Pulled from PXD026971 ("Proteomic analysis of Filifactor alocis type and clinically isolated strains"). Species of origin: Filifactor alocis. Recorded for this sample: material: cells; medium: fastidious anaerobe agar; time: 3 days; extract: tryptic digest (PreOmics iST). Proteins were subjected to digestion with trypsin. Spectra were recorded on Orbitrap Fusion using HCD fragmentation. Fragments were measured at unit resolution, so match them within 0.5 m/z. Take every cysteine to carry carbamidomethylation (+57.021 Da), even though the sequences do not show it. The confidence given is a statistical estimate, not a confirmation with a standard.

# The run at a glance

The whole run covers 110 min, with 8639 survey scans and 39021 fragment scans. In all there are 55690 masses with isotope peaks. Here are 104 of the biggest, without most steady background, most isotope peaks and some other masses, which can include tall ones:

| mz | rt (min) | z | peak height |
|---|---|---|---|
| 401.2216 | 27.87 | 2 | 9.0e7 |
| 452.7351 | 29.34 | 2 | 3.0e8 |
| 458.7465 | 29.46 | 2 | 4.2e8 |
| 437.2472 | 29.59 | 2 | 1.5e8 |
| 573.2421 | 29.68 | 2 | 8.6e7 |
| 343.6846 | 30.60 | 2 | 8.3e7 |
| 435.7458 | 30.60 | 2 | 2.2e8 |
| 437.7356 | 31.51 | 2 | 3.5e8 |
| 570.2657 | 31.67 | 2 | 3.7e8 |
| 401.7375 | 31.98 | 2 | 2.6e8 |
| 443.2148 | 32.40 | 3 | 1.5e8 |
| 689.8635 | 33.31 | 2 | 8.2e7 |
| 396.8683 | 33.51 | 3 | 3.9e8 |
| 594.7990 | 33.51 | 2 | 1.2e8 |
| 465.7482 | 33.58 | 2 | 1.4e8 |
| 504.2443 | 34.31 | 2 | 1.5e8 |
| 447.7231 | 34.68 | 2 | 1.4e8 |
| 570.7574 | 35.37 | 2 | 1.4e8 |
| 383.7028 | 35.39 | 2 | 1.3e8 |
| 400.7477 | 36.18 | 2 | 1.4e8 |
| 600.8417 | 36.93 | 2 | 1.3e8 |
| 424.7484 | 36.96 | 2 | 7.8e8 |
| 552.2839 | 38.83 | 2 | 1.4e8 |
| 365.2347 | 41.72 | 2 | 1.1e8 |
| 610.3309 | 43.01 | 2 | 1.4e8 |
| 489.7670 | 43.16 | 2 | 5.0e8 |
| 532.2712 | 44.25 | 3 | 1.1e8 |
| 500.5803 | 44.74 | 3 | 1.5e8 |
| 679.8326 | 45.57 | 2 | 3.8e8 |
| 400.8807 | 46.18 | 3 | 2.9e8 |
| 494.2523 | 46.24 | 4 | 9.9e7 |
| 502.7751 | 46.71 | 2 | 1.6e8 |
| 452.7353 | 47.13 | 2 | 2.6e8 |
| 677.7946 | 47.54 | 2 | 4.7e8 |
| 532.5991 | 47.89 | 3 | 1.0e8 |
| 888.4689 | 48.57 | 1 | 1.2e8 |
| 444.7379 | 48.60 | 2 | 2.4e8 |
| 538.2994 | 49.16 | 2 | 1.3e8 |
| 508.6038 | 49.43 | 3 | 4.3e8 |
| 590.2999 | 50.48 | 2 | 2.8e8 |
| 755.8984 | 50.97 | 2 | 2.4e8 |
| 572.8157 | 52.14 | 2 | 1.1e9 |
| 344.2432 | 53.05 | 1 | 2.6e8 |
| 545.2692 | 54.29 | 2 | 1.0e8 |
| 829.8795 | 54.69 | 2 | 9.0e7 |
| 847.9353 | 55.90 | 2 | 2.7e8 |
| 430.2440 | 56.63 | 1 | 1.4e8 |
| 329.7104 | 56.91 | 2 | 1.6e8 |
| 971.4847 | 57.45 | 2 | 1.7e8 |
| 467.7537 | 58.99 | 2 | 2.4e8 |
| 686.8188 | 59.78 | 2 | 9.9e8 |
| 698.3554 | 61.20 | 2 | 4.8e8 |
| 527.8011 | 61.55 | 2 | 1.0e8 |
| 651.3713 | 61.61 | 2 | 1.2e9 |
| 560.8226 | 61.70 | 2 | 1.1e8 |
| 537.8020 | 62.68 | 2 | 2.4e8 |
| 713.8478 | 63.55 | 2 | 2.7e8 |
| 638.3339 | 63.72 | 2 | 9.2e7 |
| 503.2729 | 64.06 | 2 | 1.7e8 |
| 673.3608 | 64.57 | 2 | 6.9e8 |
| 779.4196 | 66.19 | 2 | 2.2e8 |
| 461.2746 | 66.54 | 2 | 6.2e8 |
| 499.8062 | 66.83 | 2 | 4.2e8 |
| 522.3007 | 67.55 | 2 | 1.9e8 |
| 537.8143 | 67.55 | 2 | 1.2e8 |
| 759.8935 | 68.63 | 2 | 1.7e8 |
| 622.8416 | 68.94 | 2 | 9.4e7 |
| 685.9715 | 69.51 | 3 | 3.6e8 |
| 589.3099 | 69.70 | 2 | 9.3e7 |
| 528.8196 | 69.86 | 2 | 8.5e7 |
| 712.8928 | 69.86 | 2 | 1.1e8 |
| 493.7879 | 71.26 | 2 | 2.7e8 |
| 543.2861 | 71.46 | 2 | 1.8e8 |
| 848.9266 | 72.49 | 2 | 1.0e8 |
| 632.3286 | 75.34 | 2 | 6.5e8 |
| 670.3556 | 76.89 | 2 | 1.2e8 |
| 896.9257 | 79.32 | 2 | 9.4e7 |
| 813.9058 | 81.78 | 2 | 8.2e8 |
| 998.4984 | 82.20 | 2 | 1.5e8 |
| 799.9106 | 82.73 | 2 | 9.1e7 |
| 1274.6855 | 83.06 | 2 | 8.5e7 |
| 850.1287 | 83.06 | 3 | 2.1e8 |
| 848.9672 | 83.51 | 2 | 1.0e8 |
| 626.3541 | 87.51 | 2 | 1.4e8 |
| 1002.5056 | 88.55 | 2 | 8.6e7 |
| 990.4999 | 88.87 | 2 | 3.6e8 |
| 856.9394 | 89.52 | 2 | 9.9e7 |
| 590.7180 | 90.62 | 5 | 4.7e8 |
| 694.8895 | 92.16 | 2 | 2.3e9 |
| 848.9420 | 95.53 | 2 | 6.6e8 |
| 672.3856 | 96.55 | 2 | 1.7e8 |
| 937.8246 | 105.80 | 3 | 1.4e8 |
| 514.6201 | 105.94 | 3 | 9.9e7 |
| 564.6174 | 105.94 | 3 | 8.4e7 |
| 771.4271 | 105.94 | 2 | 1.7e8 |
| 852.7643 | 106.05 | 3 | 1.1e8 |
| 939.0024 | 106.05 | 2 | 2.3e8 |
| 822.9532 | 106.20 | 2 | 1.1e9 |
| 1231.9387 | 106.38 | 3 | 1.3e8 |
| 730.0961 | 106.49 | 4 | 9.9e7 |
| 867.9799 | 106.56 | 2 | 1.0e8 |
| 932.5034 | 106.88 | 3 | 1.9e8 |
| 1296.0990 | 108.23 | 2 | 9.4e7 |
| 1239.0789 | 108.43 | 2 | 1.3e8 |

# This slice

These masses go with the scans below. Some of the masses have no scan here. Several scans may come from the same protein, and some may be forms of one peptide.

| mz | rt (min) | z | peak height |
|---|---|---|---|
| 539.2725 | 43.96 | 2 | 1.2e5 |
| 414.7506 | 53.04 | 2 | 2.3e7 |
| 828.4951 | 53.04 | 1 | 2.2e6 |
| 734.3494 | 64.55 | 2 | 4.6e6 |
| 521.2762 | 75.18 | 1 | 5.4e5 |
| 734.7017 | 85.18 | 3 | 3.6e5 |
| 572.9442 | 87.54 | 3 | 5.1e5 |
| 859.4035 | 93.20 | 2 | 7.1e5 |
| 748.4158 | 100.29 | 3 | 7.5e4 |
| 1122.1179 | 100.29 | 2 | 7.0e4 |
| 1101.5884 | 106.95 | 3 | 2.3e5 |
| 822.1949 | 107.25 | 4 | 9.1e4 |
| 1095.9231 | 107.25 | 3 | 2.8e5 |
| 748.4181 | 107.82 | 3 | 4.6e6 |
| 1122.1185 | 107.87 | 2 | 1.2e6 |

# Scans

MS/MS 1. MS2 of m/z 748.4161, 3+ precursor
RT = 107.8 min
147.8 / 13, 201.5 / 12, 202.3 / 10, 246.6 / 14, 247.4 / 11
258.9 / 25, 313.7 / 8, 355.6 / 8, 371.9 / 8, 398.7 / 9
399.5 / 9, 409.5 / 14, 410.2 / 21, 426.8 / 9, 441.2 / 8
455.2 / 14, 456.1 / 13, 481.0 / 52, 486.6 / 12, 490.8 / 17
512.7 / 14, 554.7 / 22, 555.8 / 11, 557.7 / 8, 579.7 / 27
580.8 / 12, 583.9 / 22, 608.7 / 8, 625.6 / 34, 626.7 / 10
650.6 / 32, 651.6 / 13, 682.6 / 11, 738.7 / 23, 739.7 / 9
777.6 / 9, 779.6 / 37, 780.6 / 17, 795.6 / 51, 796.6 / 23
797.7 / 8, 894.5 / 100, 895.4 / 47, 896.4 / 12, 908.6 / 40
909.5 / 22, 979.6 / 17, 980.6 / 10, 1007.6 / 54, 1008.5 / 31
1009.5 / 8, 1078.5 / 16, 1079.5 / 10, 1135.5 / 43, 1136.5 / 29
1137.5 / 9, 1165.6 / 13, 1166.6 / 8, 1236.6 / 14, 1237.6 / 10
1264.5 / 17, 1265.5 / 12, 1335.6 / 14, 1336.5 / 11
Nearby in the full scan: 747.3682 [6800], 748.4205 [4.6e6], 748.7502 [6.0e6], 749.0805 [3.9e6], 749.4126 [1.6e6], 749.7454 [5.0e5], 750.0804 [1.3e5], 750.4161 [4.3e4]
Ranked matches: {"IGIAAQALGIAEGALDEAVAYVK": "99%"}
Protein: Acyl-CoA dehydrogenase, C-terminal domain protein (HMPREF0389_00744, D6GPX1)
Peak identities: b4 at 355.6 | y3 at 409.5 | b7 at 625.6 | b7 iso1 at 626.7 | y6 at 650.6 | y6 iso1 at 651.6 | b8 at 738.7 | b8 iso1 at 739.7 | b9-H2O at 777.6 | y7 at 779.6 | y7 iso1 at 780.6 | b9 at 795.6 | b9 iso1 at 796.6 | y8 at 894.5 | y8 iso1 at 895.4 | b10 at 908.6 | b11 at 979.6 | y9 at 1007.6 | y9 iso1 at 1008.5 | y10 at 1078.5 | y10 iso1 at 1079.5 | y11 at 1135.5 | y11 iso1 at 1136.5 | b13 at 1165.6 | b13 iso1 at 1166.6

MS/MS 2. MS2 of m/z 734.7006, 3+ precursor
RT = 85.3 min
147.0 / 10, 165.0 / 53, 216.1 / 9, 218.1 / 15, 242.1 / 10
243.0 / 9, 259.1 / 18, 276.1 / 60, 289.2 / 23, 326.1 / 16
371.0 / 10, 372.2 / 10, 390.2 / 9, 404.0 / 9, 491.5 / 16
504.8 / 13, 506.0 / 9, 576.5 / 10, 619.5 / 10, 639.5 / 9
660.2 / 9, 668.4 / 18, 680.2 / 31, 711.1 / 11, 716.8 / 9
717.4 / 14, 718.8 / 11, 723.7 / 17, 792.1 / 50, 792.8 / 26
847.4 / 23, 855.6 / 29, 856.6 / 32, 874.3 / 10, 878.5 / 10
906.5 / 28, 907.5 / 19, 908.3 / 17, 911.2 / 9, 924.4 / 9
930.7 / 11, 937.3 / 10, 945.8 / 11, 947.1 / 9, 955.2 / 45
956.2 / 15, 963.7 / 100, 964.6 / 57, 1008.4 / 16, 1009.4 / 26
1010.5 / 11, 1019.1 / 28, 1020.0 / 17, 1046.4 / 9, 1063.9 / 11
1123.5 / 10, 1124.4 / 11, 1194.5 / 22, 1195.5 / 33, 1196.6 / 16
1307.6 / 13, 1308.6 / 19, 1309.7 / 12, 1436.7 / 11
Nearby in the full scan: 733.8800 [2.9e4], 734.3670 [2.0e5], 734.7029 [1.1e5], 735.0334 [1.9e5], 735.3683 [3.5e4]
Ranked matches: {"FQNTQFQLADMFARVDAAK picked at isotope +1": "99%"}
Protein: Acyl-CoA dehydrogenase, C-terminal domain protein (HMPREF0389_00744, D6GPX1)
Peak identities: y1 at 147.0 | y2 at 218.1 | b2-NH3 at 259.1 | b2 at 276.1 | y3 at 289.2 | b3 at 390.2 | y4 at 404.0 | y9++ at 504.8 | y13++ at 718.8 | y14++ at 792.1 | y16++ at 906.5 | y17++ at 963.7 | y9 at 1008.4 | y10 at 1123.5 | y11 at 1194.5 | y12 at 1307.6

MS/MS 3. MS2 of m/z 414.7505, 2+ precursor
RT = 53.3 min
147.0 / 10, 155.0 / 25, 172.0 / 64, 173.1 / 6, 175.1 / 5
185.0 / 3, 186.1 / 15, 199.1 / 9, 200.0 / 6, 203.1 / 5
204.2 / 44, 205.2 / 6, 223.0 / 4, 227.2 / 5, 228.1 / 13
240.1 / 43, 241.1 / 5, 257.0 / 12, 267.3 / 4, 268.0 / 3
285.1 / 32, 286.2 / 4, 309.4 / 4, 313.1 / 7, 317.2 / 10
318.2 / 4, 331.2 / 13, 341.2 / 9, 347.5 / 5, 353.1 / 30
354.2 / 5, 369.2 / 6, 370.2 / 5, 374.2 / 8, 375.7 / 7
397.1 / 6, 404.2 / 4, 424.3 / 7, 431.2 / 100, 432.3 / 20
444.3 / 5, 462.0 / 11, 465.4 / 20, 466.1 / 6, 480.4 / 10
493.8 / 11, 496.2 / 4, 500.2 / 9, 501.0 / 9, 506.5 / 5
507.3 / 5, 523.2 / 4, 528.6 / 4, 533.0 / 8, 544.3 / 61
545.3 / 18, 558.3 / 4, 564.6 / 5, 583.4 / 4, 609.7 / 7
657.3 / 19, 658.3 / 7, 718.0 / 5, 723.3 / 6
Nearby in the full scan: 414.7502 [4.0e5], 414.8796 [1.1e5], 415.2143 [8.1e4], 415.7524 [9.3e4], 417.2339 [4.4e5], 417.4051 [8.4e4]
Ranked matches: {"GNLLGGLGK": "99%"}
Protein: Acyl-CoA dehydrogenase, C-terminal domain protein (HMPREF0389_00744, D6GPX1)
Peak identities: y1 at 147.0 | b2-NH3 at 155.0 | b2 at 172.0 | y2-H2O at 186.1 | y2 at 204.2 | a3 at 257.0 | b3 at 285.1 | y3 at 317.2 | y4 at 374.2 | y5 at 431.2 | y5 iso1 at 432.3 | y6 at 544.3 | y6 iso1 at 545.3 | y7 at 657.3 | y7 iso1 at 658.3

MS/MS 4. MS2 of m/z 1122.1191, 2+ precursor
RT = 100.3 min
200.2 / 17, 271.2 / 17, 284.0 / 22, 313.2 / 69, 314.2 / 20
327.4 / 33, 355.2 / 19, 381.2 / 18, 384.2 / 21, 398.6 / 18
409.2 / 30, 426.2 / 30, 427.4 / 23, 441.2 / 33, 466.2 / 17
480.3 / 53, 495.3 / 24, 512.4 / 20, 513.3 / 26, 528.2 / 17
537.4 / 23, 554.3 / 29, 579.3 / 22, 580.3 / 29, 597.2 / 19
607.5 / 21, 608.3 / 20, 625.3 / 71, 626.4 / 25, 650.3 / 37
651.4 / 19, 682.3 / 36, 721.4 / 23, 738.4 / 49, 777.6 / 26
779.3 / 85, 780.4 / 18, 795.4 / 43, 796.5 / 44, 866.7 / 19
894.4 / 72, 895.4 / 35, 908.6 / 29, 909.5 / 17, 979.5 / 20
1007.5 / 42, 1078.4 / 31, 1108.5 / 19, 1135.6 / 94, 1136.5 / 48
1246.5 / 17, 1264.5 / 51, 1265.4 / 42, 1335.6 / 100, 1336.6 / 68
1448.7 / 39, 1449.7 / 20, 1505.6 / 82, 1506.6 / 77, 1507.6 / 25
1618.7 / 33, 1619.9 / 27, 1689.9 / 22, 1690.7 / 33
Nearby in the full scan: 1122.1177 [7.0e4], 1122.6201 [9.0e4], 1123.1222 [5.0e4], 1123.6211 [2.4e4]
Same neutral mass as scan 1, at another charge, but 8 min earlier. The peaks in common include that scan's b11, y3, y6, y7, y8, y9, y10 and y11.
Ranked matches: {"IGIAAQALGIAEGALDEAVAYVK": "99%"}
Protein: Acyl-CoA dehydrogenase, C-terminal domain protein (HMPREF0389_00744, D6GPX1)
Peak identities: b4 at 355.2 | y3 at 409.2 | b5 at 426.2 | y4 at 480.3 | b6 at 554.3 | y5 at 579.3 | a7 at 597.2 | b7 at 625.3 | b7 iso1 at 626.4 | y6 at 650.3 | y6 iso1 at 651.4 | b8-NH3 at 721.4 | b8 at 738.4 | y7 at 779.3 | y7 iso1 at 780.4 | b9 at 795.4 | y8 at 894.4 | y8 iso1 at 895.4 | b10 at 908.6 | b11 at 979.5 | y9 at 1007.5 | y10 at 1078.4 | b12 at 1108.5 | y11 at 1135.6 | y11 iso1 at 1136.5 | y12 at 1264.5 | y12 iso1 at 1265.4 | y13 at 1335.6 | y13 iso1 at 1336.6 | y14 at 1448.7 | y14 iso1 at 1449.7 | y15 at 1505.6 | y15 iso1 at 1506.6 | y16 at 1618.7 | y16 iso1 at 1619.9 | y17 at 1689.9

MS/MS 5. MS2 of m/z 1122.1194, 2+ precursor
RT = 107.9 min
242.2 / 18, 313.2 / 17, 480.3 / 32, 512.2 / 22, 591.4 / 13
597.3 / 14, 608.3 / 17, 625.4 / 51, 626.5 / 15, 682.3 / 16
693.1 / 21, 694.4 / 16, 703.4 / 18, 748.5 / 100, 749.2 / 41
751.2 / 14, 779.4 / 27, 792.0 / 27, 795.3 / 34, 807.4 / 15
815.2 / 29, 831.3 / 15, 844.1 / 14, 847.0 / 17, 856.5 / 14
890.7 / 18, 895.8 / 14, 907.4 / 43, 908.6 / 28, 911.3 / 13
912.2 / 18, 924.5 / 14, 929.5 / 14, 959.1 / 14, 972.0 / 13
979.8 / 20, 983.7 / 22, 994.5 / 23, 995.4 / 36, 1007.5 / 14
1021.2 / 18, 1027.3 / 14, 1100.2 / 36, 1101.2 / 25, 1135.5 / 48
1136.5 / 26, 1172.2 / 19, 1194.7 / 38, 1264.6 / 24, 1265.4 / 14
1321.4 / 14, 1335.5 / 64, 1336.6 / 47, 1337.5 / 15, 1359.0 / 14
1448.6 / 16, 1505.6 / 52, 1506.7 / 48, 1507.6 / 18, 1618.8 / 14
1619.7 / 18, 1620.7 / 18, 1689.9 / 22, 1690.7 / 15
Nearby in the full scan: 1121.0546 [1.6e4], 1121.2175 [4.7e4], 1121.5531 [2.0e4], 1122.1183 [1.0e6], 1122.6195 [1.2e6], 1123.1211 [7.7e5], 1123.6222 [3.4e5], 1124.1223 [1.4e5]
The same precursor as scan 4, but 8 min later. Recurring here: that scan's y9, y11, y12, y13, y14, y15, y16 and y17.
Ranked matches: {"IGIAAQALGIAEGALDEAVAYVK": "90%"}
Protein: Acyl-CoA dehydrogenase, C-terminal domain protein (HMPREF0389_00744, D6GPX1)
Peak identities: y4 at 480.3 | a7 at 597.3 | b7-NH3 at 608.3 | b7 at 625.4 | b7 iso1 at 626.5 | y7 at 779.4 | b9 at 795.3 | y9 at 1007.5 | y11 at 1135.5 | y11 iso1 at 1136.5 | y12 at 1264.6 | y12 iso1 at 1265.4 | y13 at 1335.5 | y13 iso1 at 1336.6 | y14 at 1448.6 | y15 at 1505.6 | y15 iso1 at 1506.7 | y16 at 1618.8 | y17 at 1689.9 | y17 iso1 at 1690.7

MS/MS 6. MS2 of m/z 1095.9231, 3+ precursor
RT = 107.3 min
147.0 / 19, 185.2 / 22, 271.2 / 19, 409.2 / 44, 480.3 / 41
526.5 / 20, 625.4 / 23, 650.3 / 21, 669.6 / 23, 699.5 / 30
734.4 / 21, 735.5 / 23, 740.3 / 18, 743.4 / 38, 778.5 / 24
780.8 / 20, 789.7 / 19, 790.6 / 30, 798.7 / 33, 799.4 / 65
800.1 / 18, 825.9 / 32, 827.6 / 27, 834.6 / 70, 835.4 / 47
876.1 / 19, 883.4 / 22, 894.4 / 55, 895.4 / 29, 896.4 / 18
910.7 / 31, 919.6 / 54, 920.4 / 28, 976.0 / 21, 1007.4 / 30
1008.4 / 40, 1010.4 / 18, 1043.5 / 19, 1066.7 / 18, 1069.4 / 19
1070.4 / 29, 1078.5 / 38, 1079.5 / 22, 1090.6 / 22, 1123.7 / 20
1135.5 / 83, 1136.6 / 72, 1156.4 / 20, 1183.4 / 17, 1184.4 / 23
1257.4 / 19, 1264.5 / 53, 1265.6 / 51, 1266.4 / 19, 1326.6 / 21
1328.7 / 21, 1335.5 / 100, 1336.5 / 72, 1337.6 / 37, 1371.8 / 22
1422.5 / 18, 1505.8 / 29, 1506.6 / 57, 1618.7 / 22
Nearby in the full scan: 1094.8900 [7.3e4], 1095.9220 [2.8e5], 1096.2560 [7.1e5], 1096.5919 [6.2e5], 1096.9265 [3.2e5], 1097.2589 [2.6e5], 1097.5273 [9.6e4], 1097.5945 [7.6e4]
Against scan 1, this peptide measures about 1042.52 Da heavier. Recurring here: scan 1's y3, y6, y8, y9, y10 and y11.
Ranked matches: {"IAMQTLDGGRIGIAAQALGIAEGALDEAVAYVK": "99%"}
Protein: Acyl-CoA dehydrogenase, C-terminal domain protein (HMPREF0389_00744, D6GPX1)
Peak identities: y1 at 147.0 | y3 at 409.2 | y4 at 480.3 | y6 at 650.3 | b14++ at 699.5 | b16++ at 799.4 | b17++ at 834.6 | y8 at 894.4 | y8 iso1 at 895.4 | b19++ at 919.6 | b20++ at 976.0 | y9 at 1007.4 | b10 at 1043.5 | y10 at 1078.5 | y10 iso1 at 1079.5 | y11 at 1135.5 | y11 iso1 at 1136.6 | b11 at 1156.4 | y26++ at 1257.4 | y12 at 1264.5 | y12 iso1 at 1265.6 | b13 at 1326.6 | y13 at 1335.5 | y13 iso1 at 1336.5 | y15 at 1505.8 | y16 at 1618.7

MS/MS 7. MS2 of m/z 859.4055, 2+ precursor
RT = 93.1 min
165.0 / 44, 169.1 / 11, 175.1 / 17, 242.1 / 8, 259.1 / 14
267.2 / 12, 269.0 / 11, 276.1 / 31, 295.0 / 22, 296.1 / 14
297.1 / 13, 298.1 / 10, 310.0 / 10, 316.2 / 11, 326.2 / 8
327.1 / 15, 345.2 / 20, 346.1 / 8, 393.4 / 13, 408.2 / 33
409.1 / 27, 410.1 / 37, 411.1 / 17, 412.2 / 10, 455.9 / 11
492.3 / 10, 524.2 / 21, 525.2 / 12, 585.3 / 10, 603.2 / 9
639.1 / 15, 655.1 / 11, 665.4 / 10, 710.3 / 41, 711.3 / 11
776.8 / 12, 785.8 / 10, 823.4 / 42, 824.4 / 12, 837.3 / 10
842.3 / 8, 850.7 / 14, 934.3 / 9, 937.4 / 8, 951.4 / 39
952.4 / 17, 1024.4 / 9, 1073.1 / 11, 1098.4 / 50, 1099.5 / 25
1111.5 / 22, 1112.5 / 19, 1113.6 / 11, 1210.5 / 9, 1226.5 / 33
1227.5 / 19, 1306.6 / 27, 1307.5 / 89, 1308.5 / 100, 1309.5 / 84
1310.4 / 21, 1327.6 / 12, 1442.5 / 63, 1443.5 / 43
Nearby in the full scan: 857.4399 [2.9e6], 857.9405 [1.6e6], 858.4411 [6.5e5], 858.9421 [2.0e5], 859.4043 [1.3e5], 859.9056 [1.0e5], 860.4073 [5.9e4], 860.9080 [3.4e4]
Ranked matches: {"FQN(deam)TQFQLADMFAR": "98%"}
Protein: Acyl-CoA dehydrogenase, C-terminal domain protein (HMPREF0389_00744, D6GPX1)
Peak identities: y1 at 175.1 | b2-NH3 at 259.1 | b2 at 276.1 | b4 at 492.3 | y4 at 524.2 | b5-NH3 at 603.2 | y5 at 639.1 | y6 at 710.3 | y6 iso1 at 711.3 | y13++ at 785.8 | y7 at 823.4 | y7 iso1 at 824.4 | y8-NH3 at 934.3 | y8 at 951.4 | y8 iso1 at 952.4 | y9 at 1098.4 | y9 iso1 at 1099.5 | y10 at 1226.5 | y10 iso1 at 1227.5 | b11-H2O at 1307.5 | y11 at 1327.6 | y12 at 1442.5 | y12 iso1 at 1443.5

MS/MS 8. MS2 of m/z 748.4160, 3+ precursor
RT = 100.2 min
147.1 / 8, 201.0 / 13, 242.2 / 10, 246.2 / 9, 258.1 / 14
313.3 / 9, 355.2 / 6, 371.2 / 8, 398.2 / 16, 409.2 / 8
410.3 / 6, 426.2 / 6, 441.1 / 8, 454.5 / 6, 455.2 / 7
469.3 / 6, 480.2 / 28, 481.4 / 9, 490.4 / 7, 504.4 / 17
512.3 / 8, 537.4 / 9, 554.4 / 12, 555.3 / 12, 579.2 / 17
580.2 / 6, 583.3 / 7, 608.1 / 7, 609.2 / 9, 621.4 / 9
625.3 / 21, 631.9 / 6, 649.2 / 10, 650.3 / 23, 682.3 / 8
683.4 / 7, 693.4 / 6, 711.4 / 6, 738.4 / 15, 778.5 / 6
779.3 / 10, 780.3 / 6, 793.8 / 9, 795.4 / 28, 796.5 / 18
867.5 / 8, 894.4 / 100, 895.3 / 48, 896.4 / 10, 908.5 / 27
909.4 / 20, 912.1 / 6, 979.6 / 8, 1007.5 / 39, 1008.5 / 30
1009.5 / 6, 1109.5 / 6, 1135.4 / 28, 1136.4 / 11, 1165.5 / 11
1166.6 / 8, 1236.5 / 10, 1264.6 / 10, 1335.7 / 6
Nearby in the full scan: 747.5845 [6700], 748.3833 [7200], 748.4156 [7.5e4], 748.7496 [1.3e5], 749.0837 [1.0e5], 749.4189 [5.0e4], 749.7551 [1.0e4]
The same precursor as scan 1, but 8 min earlier. Recurring here: scan 1's b11, b13, y3, y6, y7, y8, y9 and y11.
Ranked matches: {"IGIAAQALGIAEGALDEAVAYVK": "99%"}
Protein: Acyl-CoA dehydrogenase, C-terminal domain protein (HMPREF0389_00744, D6GPX1)
Peak identities: y1 at 147.1 | y2 at 246.2 | b7++ at 313.3 | b4 at 355.2 | a5 or b9++ at 398.2 | y3 at 409.2 | b5 at 426.2 | y4 at 480.2 | y4 iso1 at 481.4 | b11++ at 490.4 | y9++ at 504.4 | b6 at 554.4 | y5 at 579.2 | y5 iso1 at 580.2 | b13++ at 583.3 | b7 at 625.3 | y6 at 650.3 | b8 at 738.4 | y7 at 779.3 | y7 iso1 at 780.3 | b9 at 795.4 | b9 iso1 at 796.5 | y8 at 894.4 | y8 iso1 at 895.3 | b10 at 908.5 | b11 at 979.6 | y9 at 1007.5 | y9 iso1 at 1008.5 | y11 at 1135.4 | y11 iso1 at 1136.4 | b13 at 1165.5 | b13 iso1 at 1166.6 | b14 at 1236.5 | y12 at 1264.6 | y13 at 1335.7

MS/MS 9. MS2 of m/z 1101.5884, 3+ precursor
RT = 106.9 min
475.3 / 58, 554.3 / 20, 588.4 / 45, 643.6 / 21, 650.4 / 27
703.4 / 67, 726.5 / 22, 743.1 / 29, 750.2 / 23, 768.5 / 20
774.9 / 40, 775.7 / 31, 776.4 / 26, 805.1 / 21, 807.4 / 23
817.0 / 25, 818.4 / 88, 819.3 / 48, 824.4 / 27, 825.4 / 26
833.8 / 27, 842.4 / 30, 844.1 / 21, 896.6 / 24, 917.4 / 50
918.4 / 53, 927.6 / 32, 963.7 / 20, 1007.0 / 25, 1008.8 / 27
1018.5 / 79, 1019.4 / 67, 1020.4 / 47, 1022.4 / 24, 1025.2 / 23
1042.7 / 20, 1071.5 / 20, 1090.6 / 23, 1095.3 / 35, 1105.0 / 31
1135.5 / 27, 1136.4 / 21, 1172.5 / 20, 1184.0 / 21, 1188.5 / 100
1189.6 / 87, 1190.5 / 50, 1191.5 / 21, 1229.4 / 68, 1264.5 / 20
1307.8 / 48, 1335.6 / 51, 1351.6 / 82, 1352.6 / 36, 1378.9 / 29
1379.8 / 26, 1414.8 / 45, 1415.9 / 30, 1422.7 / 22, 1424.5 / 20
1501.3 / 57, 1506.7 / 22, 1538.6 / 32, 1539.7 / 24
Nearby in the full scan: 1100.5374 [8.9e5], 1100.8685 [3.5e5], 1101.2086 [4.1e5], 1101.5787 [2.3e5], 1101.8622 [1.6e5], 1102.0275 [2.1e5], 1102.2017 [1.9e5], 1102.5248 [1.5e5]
Ranked matches: {"IAM(ox)QTLDGGRIGIAAQALGIAEGALDEAVAYVK picked at isotope +1": "90%"}
Protein: Acyl-CoA dehydrogenase, C-terminal domain protein (HMPREF0389_00744, D6GPX1)
Peak identities: y6 at 650.4 | b15++ at 743.1 | b16++ at 807.4 | b17++ at 842.4 | b19++ at 927.6 | parent-H2O+++ at 1095.3 | y11 at 1135.5 | y11 iso1 at 1136.4 | b11 at 1172.5 | y12 at 1264.5 | y13 at 1335.6

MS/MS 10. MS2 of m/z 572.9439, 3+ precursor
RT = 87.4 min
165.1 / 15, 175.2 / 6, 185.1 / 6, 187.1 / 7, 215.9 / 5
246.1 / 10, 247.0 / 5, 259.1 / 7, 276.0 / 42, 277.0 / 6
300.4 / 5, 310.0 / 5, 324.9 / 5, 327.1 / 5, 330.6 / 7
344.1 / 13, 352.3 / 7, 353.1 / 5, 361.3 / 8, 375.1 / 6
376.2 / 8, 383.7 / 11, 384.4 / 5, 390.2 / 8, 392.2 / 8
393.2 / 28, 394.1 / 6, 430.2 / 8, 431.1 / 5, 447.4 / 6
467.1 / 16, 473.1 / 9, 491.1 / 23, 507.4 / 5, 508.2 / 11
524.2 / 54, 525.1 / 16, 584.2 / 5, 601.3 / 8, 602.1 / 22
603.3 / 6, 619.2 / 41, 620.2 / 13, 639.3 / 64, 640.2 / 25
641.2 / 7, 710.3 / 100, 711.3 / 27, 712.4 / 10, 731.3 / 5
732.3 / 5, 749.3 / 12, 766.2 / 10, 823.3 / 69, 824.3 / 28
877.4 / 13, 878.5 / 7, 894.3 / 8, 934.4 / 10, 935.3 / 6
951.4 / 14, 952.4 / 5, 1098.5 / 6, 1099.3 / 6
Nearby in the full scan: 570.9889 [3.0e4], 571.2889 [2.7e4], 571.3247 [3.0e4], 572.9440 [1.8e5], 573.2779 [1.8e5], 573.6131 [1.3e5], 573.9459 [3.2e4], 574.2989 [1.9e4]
Compared with scan 7, this peptide measures about 0.99 Da lighter. The peaks in common include that scan's b2, y1, y4, y5, y6, y7, y8 and y9.
Ranked matches: {"FQNTQFQLADMFAR": "99%"}
Protein: Acyl-CoA dehydrogenase, C-terminal domain protein (HMPREF0389_00744, D6GPX1)
Peak identities: y1 at 175.2 | y2 at 246.1 | b2-NH3 at 259.1 | b2 at 276.0 | y3-H2O at 375.1 | b6++ at 383.7 | b3 at 390.2 | y3 at 393.2 | y3 iso1 at 394.1 | y8-H2O++ at 467.1 | b4-H2O at 473.1 | b4 at 491.1 | y4 at 524.2 | y4 iso1 at 525.1 | b5-NH3 at 602.1 | b5 at 619.2 | b5 iso1 at 620.2 | y5 at 639.3 | y5 iso1 at 640.2 | y6 at 710.3 | y6 iso1 at 711.3 | b6-NH3 at 749.3 | b6 at 766.2 | y7 at 823.3 | y7 iso1 at 824.3 | b7 at 894.3 | y8-NH3 at 934.4 | y8-NH3 iso1 at 935.3 | y8 at 951.4 | y8 iso1 at 952.4 | y9 at 1098.5 | y9 iso1 at 1099.3

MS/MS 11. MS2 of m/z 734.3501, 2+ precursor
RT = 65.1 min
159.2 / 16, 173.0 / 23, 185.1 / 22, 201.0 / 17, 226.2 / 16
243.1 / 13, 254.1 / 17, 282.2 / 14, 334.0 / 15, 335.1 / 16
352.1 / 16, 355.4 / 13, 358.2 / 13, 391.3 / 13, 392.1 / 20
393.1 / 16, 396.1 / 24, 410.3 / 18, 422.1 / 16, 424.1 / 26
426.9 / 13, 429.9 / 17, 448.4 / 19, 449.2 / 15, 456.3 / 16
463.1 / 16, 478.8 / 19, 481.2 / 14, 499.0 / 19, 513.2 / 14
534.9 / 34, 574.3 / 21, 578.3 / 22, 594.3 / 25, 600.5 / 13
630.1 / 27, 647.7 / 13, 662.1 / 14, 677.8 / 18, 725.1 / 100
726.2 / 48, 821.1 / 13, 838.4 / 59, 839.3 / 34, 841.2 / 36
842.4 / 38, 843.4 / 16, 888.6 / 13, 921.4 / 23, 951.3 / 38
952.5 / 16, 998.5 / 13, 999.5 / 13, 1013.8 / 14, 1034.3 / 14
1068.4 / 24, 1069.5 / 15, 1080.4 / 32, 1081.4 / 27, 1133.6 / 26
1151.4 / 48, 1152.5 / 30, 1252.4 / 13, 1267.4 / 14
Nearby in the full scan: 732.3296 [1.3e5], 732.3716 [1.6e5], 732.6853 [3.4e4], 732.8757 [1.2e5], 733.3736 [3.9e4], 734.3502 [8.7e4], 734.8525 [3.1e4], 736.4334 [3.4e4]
Ranked matches: {"GSATAELIFENCR": "99%"}
Protein: Acyl-CoA dehydrogenase, C-terminal domain protein (HMPREF0389_00744, D6GPX1)
Peak identities: y2 at 335.1 | b6-H2O at 499.0 | y4 at 578.3 | b7 at 630.1 | y6 at 838.4 | y6 iso1 at 839.3 | y7 at 951.3 | y7 iso1 at 952.5 | y8 at 1080.4 | y8 iso1 at 1081.4 | y9 at 1151.4 | y9 iso1 at 1152.5 | y10 at 1252.4

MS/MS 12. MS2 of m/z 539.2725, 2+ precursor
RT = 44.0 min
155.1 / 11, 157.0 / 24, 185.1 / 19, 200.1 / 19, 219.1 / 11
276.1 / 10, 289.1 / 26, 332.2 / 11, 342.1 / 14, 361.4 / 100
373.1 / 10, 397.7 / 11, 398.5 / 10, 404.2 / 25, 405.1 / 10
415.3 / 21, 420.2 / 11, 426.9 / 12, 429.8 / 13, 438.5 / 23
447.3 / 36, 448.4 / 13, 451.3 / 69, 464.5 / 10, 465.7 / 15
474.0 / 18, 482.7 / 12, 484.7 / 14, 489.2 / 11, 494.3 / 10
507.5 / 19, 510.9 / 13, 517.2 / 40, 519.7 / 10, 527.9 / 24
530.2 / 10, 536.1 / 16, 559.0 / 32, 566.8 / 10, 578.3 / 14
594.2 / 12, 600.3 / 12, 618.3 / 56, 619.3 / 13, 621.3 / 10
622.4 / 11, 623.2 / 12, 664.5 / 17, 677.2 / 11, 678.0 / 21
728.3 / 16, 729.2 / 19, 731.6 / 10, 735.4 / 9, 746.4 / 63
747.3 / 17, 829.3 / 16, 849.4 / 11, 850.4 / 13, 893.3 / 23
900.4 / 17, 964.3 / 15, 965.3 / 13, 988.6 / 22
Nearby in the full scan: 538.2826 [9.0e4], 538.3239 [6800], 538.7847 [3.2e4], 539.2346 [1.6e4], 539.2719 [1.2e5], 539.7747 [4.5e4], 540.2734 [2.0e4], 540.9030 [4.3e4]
Ranked matches: {"IAM(ox)QTLDGGR": "99%"}
Protein: Acyl-CoA dehydrogenase, C-terminal domain protein (HMPREF0389_00744, D6GPX1)
Peak identities: a2 or y1-H2O at 157.0 | b2 at 185.1 | y3 at 289.1 | b3 at 332.2 | y4 at 404.2 | y4 iso1 at 405.1 | y8++ at 447.3 | y9++ at 482.7 | y5 at 517.2 | parent-H2O++ at 530.2 | y6-H2O at 600.3 | y6 at 618.3 | y6 iso1 at 619.3 | y7-H2O at 728.3 | y7 at 746.4 | y7 iso1 at 747.3 | b8-NH3 at 829.3 | y8 at 893.3 | y9 at 964.3

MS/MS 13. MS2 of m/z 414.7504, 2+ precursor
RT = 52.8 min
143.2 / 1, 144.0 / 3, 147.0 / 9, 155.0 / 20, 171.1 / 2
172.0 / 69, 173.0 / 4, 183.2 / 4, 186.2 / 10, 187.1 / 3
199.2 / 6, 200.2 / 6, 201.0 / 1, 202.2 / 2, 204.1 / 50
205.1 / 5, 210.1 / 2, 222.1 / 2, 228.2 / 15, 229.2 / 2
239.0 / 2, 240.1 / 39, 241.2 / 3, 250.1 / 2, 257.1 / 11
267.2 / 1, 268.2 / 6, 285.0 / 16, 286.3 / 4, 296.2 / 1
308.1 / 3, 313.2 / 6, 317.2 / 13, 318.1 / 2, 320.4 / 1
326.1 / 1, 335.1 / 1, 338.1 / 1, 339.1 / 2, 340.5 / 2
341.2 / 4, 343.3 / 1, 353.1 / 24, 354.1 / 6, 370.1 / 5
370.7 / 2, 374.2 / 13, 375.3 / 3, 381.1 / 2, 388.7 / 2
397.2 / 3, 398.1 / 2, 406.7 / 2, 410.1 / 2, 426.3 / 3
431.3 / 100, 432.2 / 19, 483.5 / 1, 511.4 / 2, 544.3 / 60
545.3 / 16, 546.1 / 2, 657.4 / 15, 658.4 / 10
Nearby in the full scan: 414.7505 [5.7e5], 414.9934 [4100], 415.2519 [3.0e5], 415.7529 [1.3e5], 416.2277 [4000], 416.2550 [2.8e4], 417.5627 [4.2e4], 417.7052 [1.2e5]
Same precursor as scan 3 and at about the same time. Shared peaks include scan 3's b3, y1, y2, y3, y4, y5, y6 and y7.
Ranked matches: {"GNLLGGLGK": "99%"}
Protein: Acyl-CoA dehydrogenase, C-terminal domain protein (HMPREF0389_00744, D6GPX1)
Peak identities: a2 at 144.0 | y1 at 147.0 | b2-NH3 at 155.0 | b2 at 172.0 | y2-H2O at 186.2 | y2 at 204.1 | a3 at 257.1 | b3-NH3 at 268.2 | b3 at 285.0 | y3 at 317.2 | y4 at 374.2 | y4 iso1 at 375.3 | b4-NH3 at 381.1 | y5 at 431.3 | y5 iso1 at 432.2 | y6 at 544.3 | y6 iso1 at 545.3 | y7 at 657.4

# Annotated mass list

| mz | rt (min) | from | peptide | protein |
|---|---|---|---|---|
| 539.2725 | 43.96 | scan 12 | IAM(ox)QTLDGGR | Acyl-CoA dehydrogenase, C-terminal domain protein (D6GPX1) |
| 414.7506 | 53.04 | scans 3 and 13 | GNLLGGLGK | Acyl-CoA dehydrogenase, C-terminal domain protein (D6GPX1) |
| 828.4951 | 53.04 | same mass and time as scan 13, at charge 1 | GNLLGGLGK | Acyl-CoA dehydrogenase, C-terminal domain protein (D6GPX1) |
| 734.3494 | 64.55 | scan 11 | GSATAELIFENCR | Acyl-CoA dehydrogenase, C-terminal domain protein (D6GPX1) |
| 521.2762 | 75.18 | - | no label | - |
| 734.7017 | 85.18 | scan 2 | FQNTQFQLADMFARVDAAK picked at isotope +1 | Acyl-CoA dehydrogenase, C-terminal domain protein (D6GPX1) |
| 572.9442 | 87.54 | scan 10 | FQNTQFQLADMFAR | Acyl-CoA dehydrogenase, C-terminal domain protein (D6GPX1) |
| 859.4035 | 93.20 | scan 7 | FQN(deam)TQFQLADMFAR | Acyl-CoA dehydrogenase, C-terminal domain protein (D6GPX1) |
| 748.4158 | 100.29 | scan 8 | IGIAAQALGIAEGALDEAVAYVK | Acyl-CoA dehydrogenase, C-terminal domain protein (D6GPX1) |
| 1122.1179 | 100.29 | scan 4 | IGIAAQALGIAEGALDEAVAYVK | Acyl-CoA dehydrogenase, C-terminal domain protein (D6GPX1) |
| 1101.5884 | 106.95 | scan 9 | IAM(ox)QTLDGGRIGIAAQALGIAEGALDEAVAYVK picked at isotope +1 | Acyl-CoA dehydrogenase, C-terminal domain protein (D6GPX1) |
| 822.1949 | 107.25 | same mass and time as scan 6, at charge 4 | IAMQTLDGGRIGIAAQALGIAEGALDEAVAYVK | Acyl-CoA dehydrogenase, C-terminal domain protein (D6GPX1) |
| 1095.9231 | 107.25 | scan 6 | IAMQTLDGGRIGIAAQALGIAEGALDEAVAYVK | Acyl-CoA dehydrogenase, C-terminal domain protein (D6GPX1) |
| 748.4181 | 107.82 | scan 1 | IGIAAQALGIAEGALDEAVAYVK | Acyl-CoA dehydrogenase, C-terminal domain protein (D6GPX1) |
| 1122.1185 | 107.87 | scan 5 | IGIAAQALGIAEGALDEAVAYVK | Acyl-CoA dehydrogenase, C-terminal domain protein (D6GPX1) |

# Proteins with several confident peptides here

- Scans 1, 2, 3, 4, 5, 6, 7, 8, 9, 10, 11, 12 and 13: 7 peptides of Acyl-CoA dehydrogenase, C-terminal domain protein (HMPREF0389_00744, D6GPX1). These scans cover residues 206-218, 222-230, 234-266 and 278-296 of its 379 residues.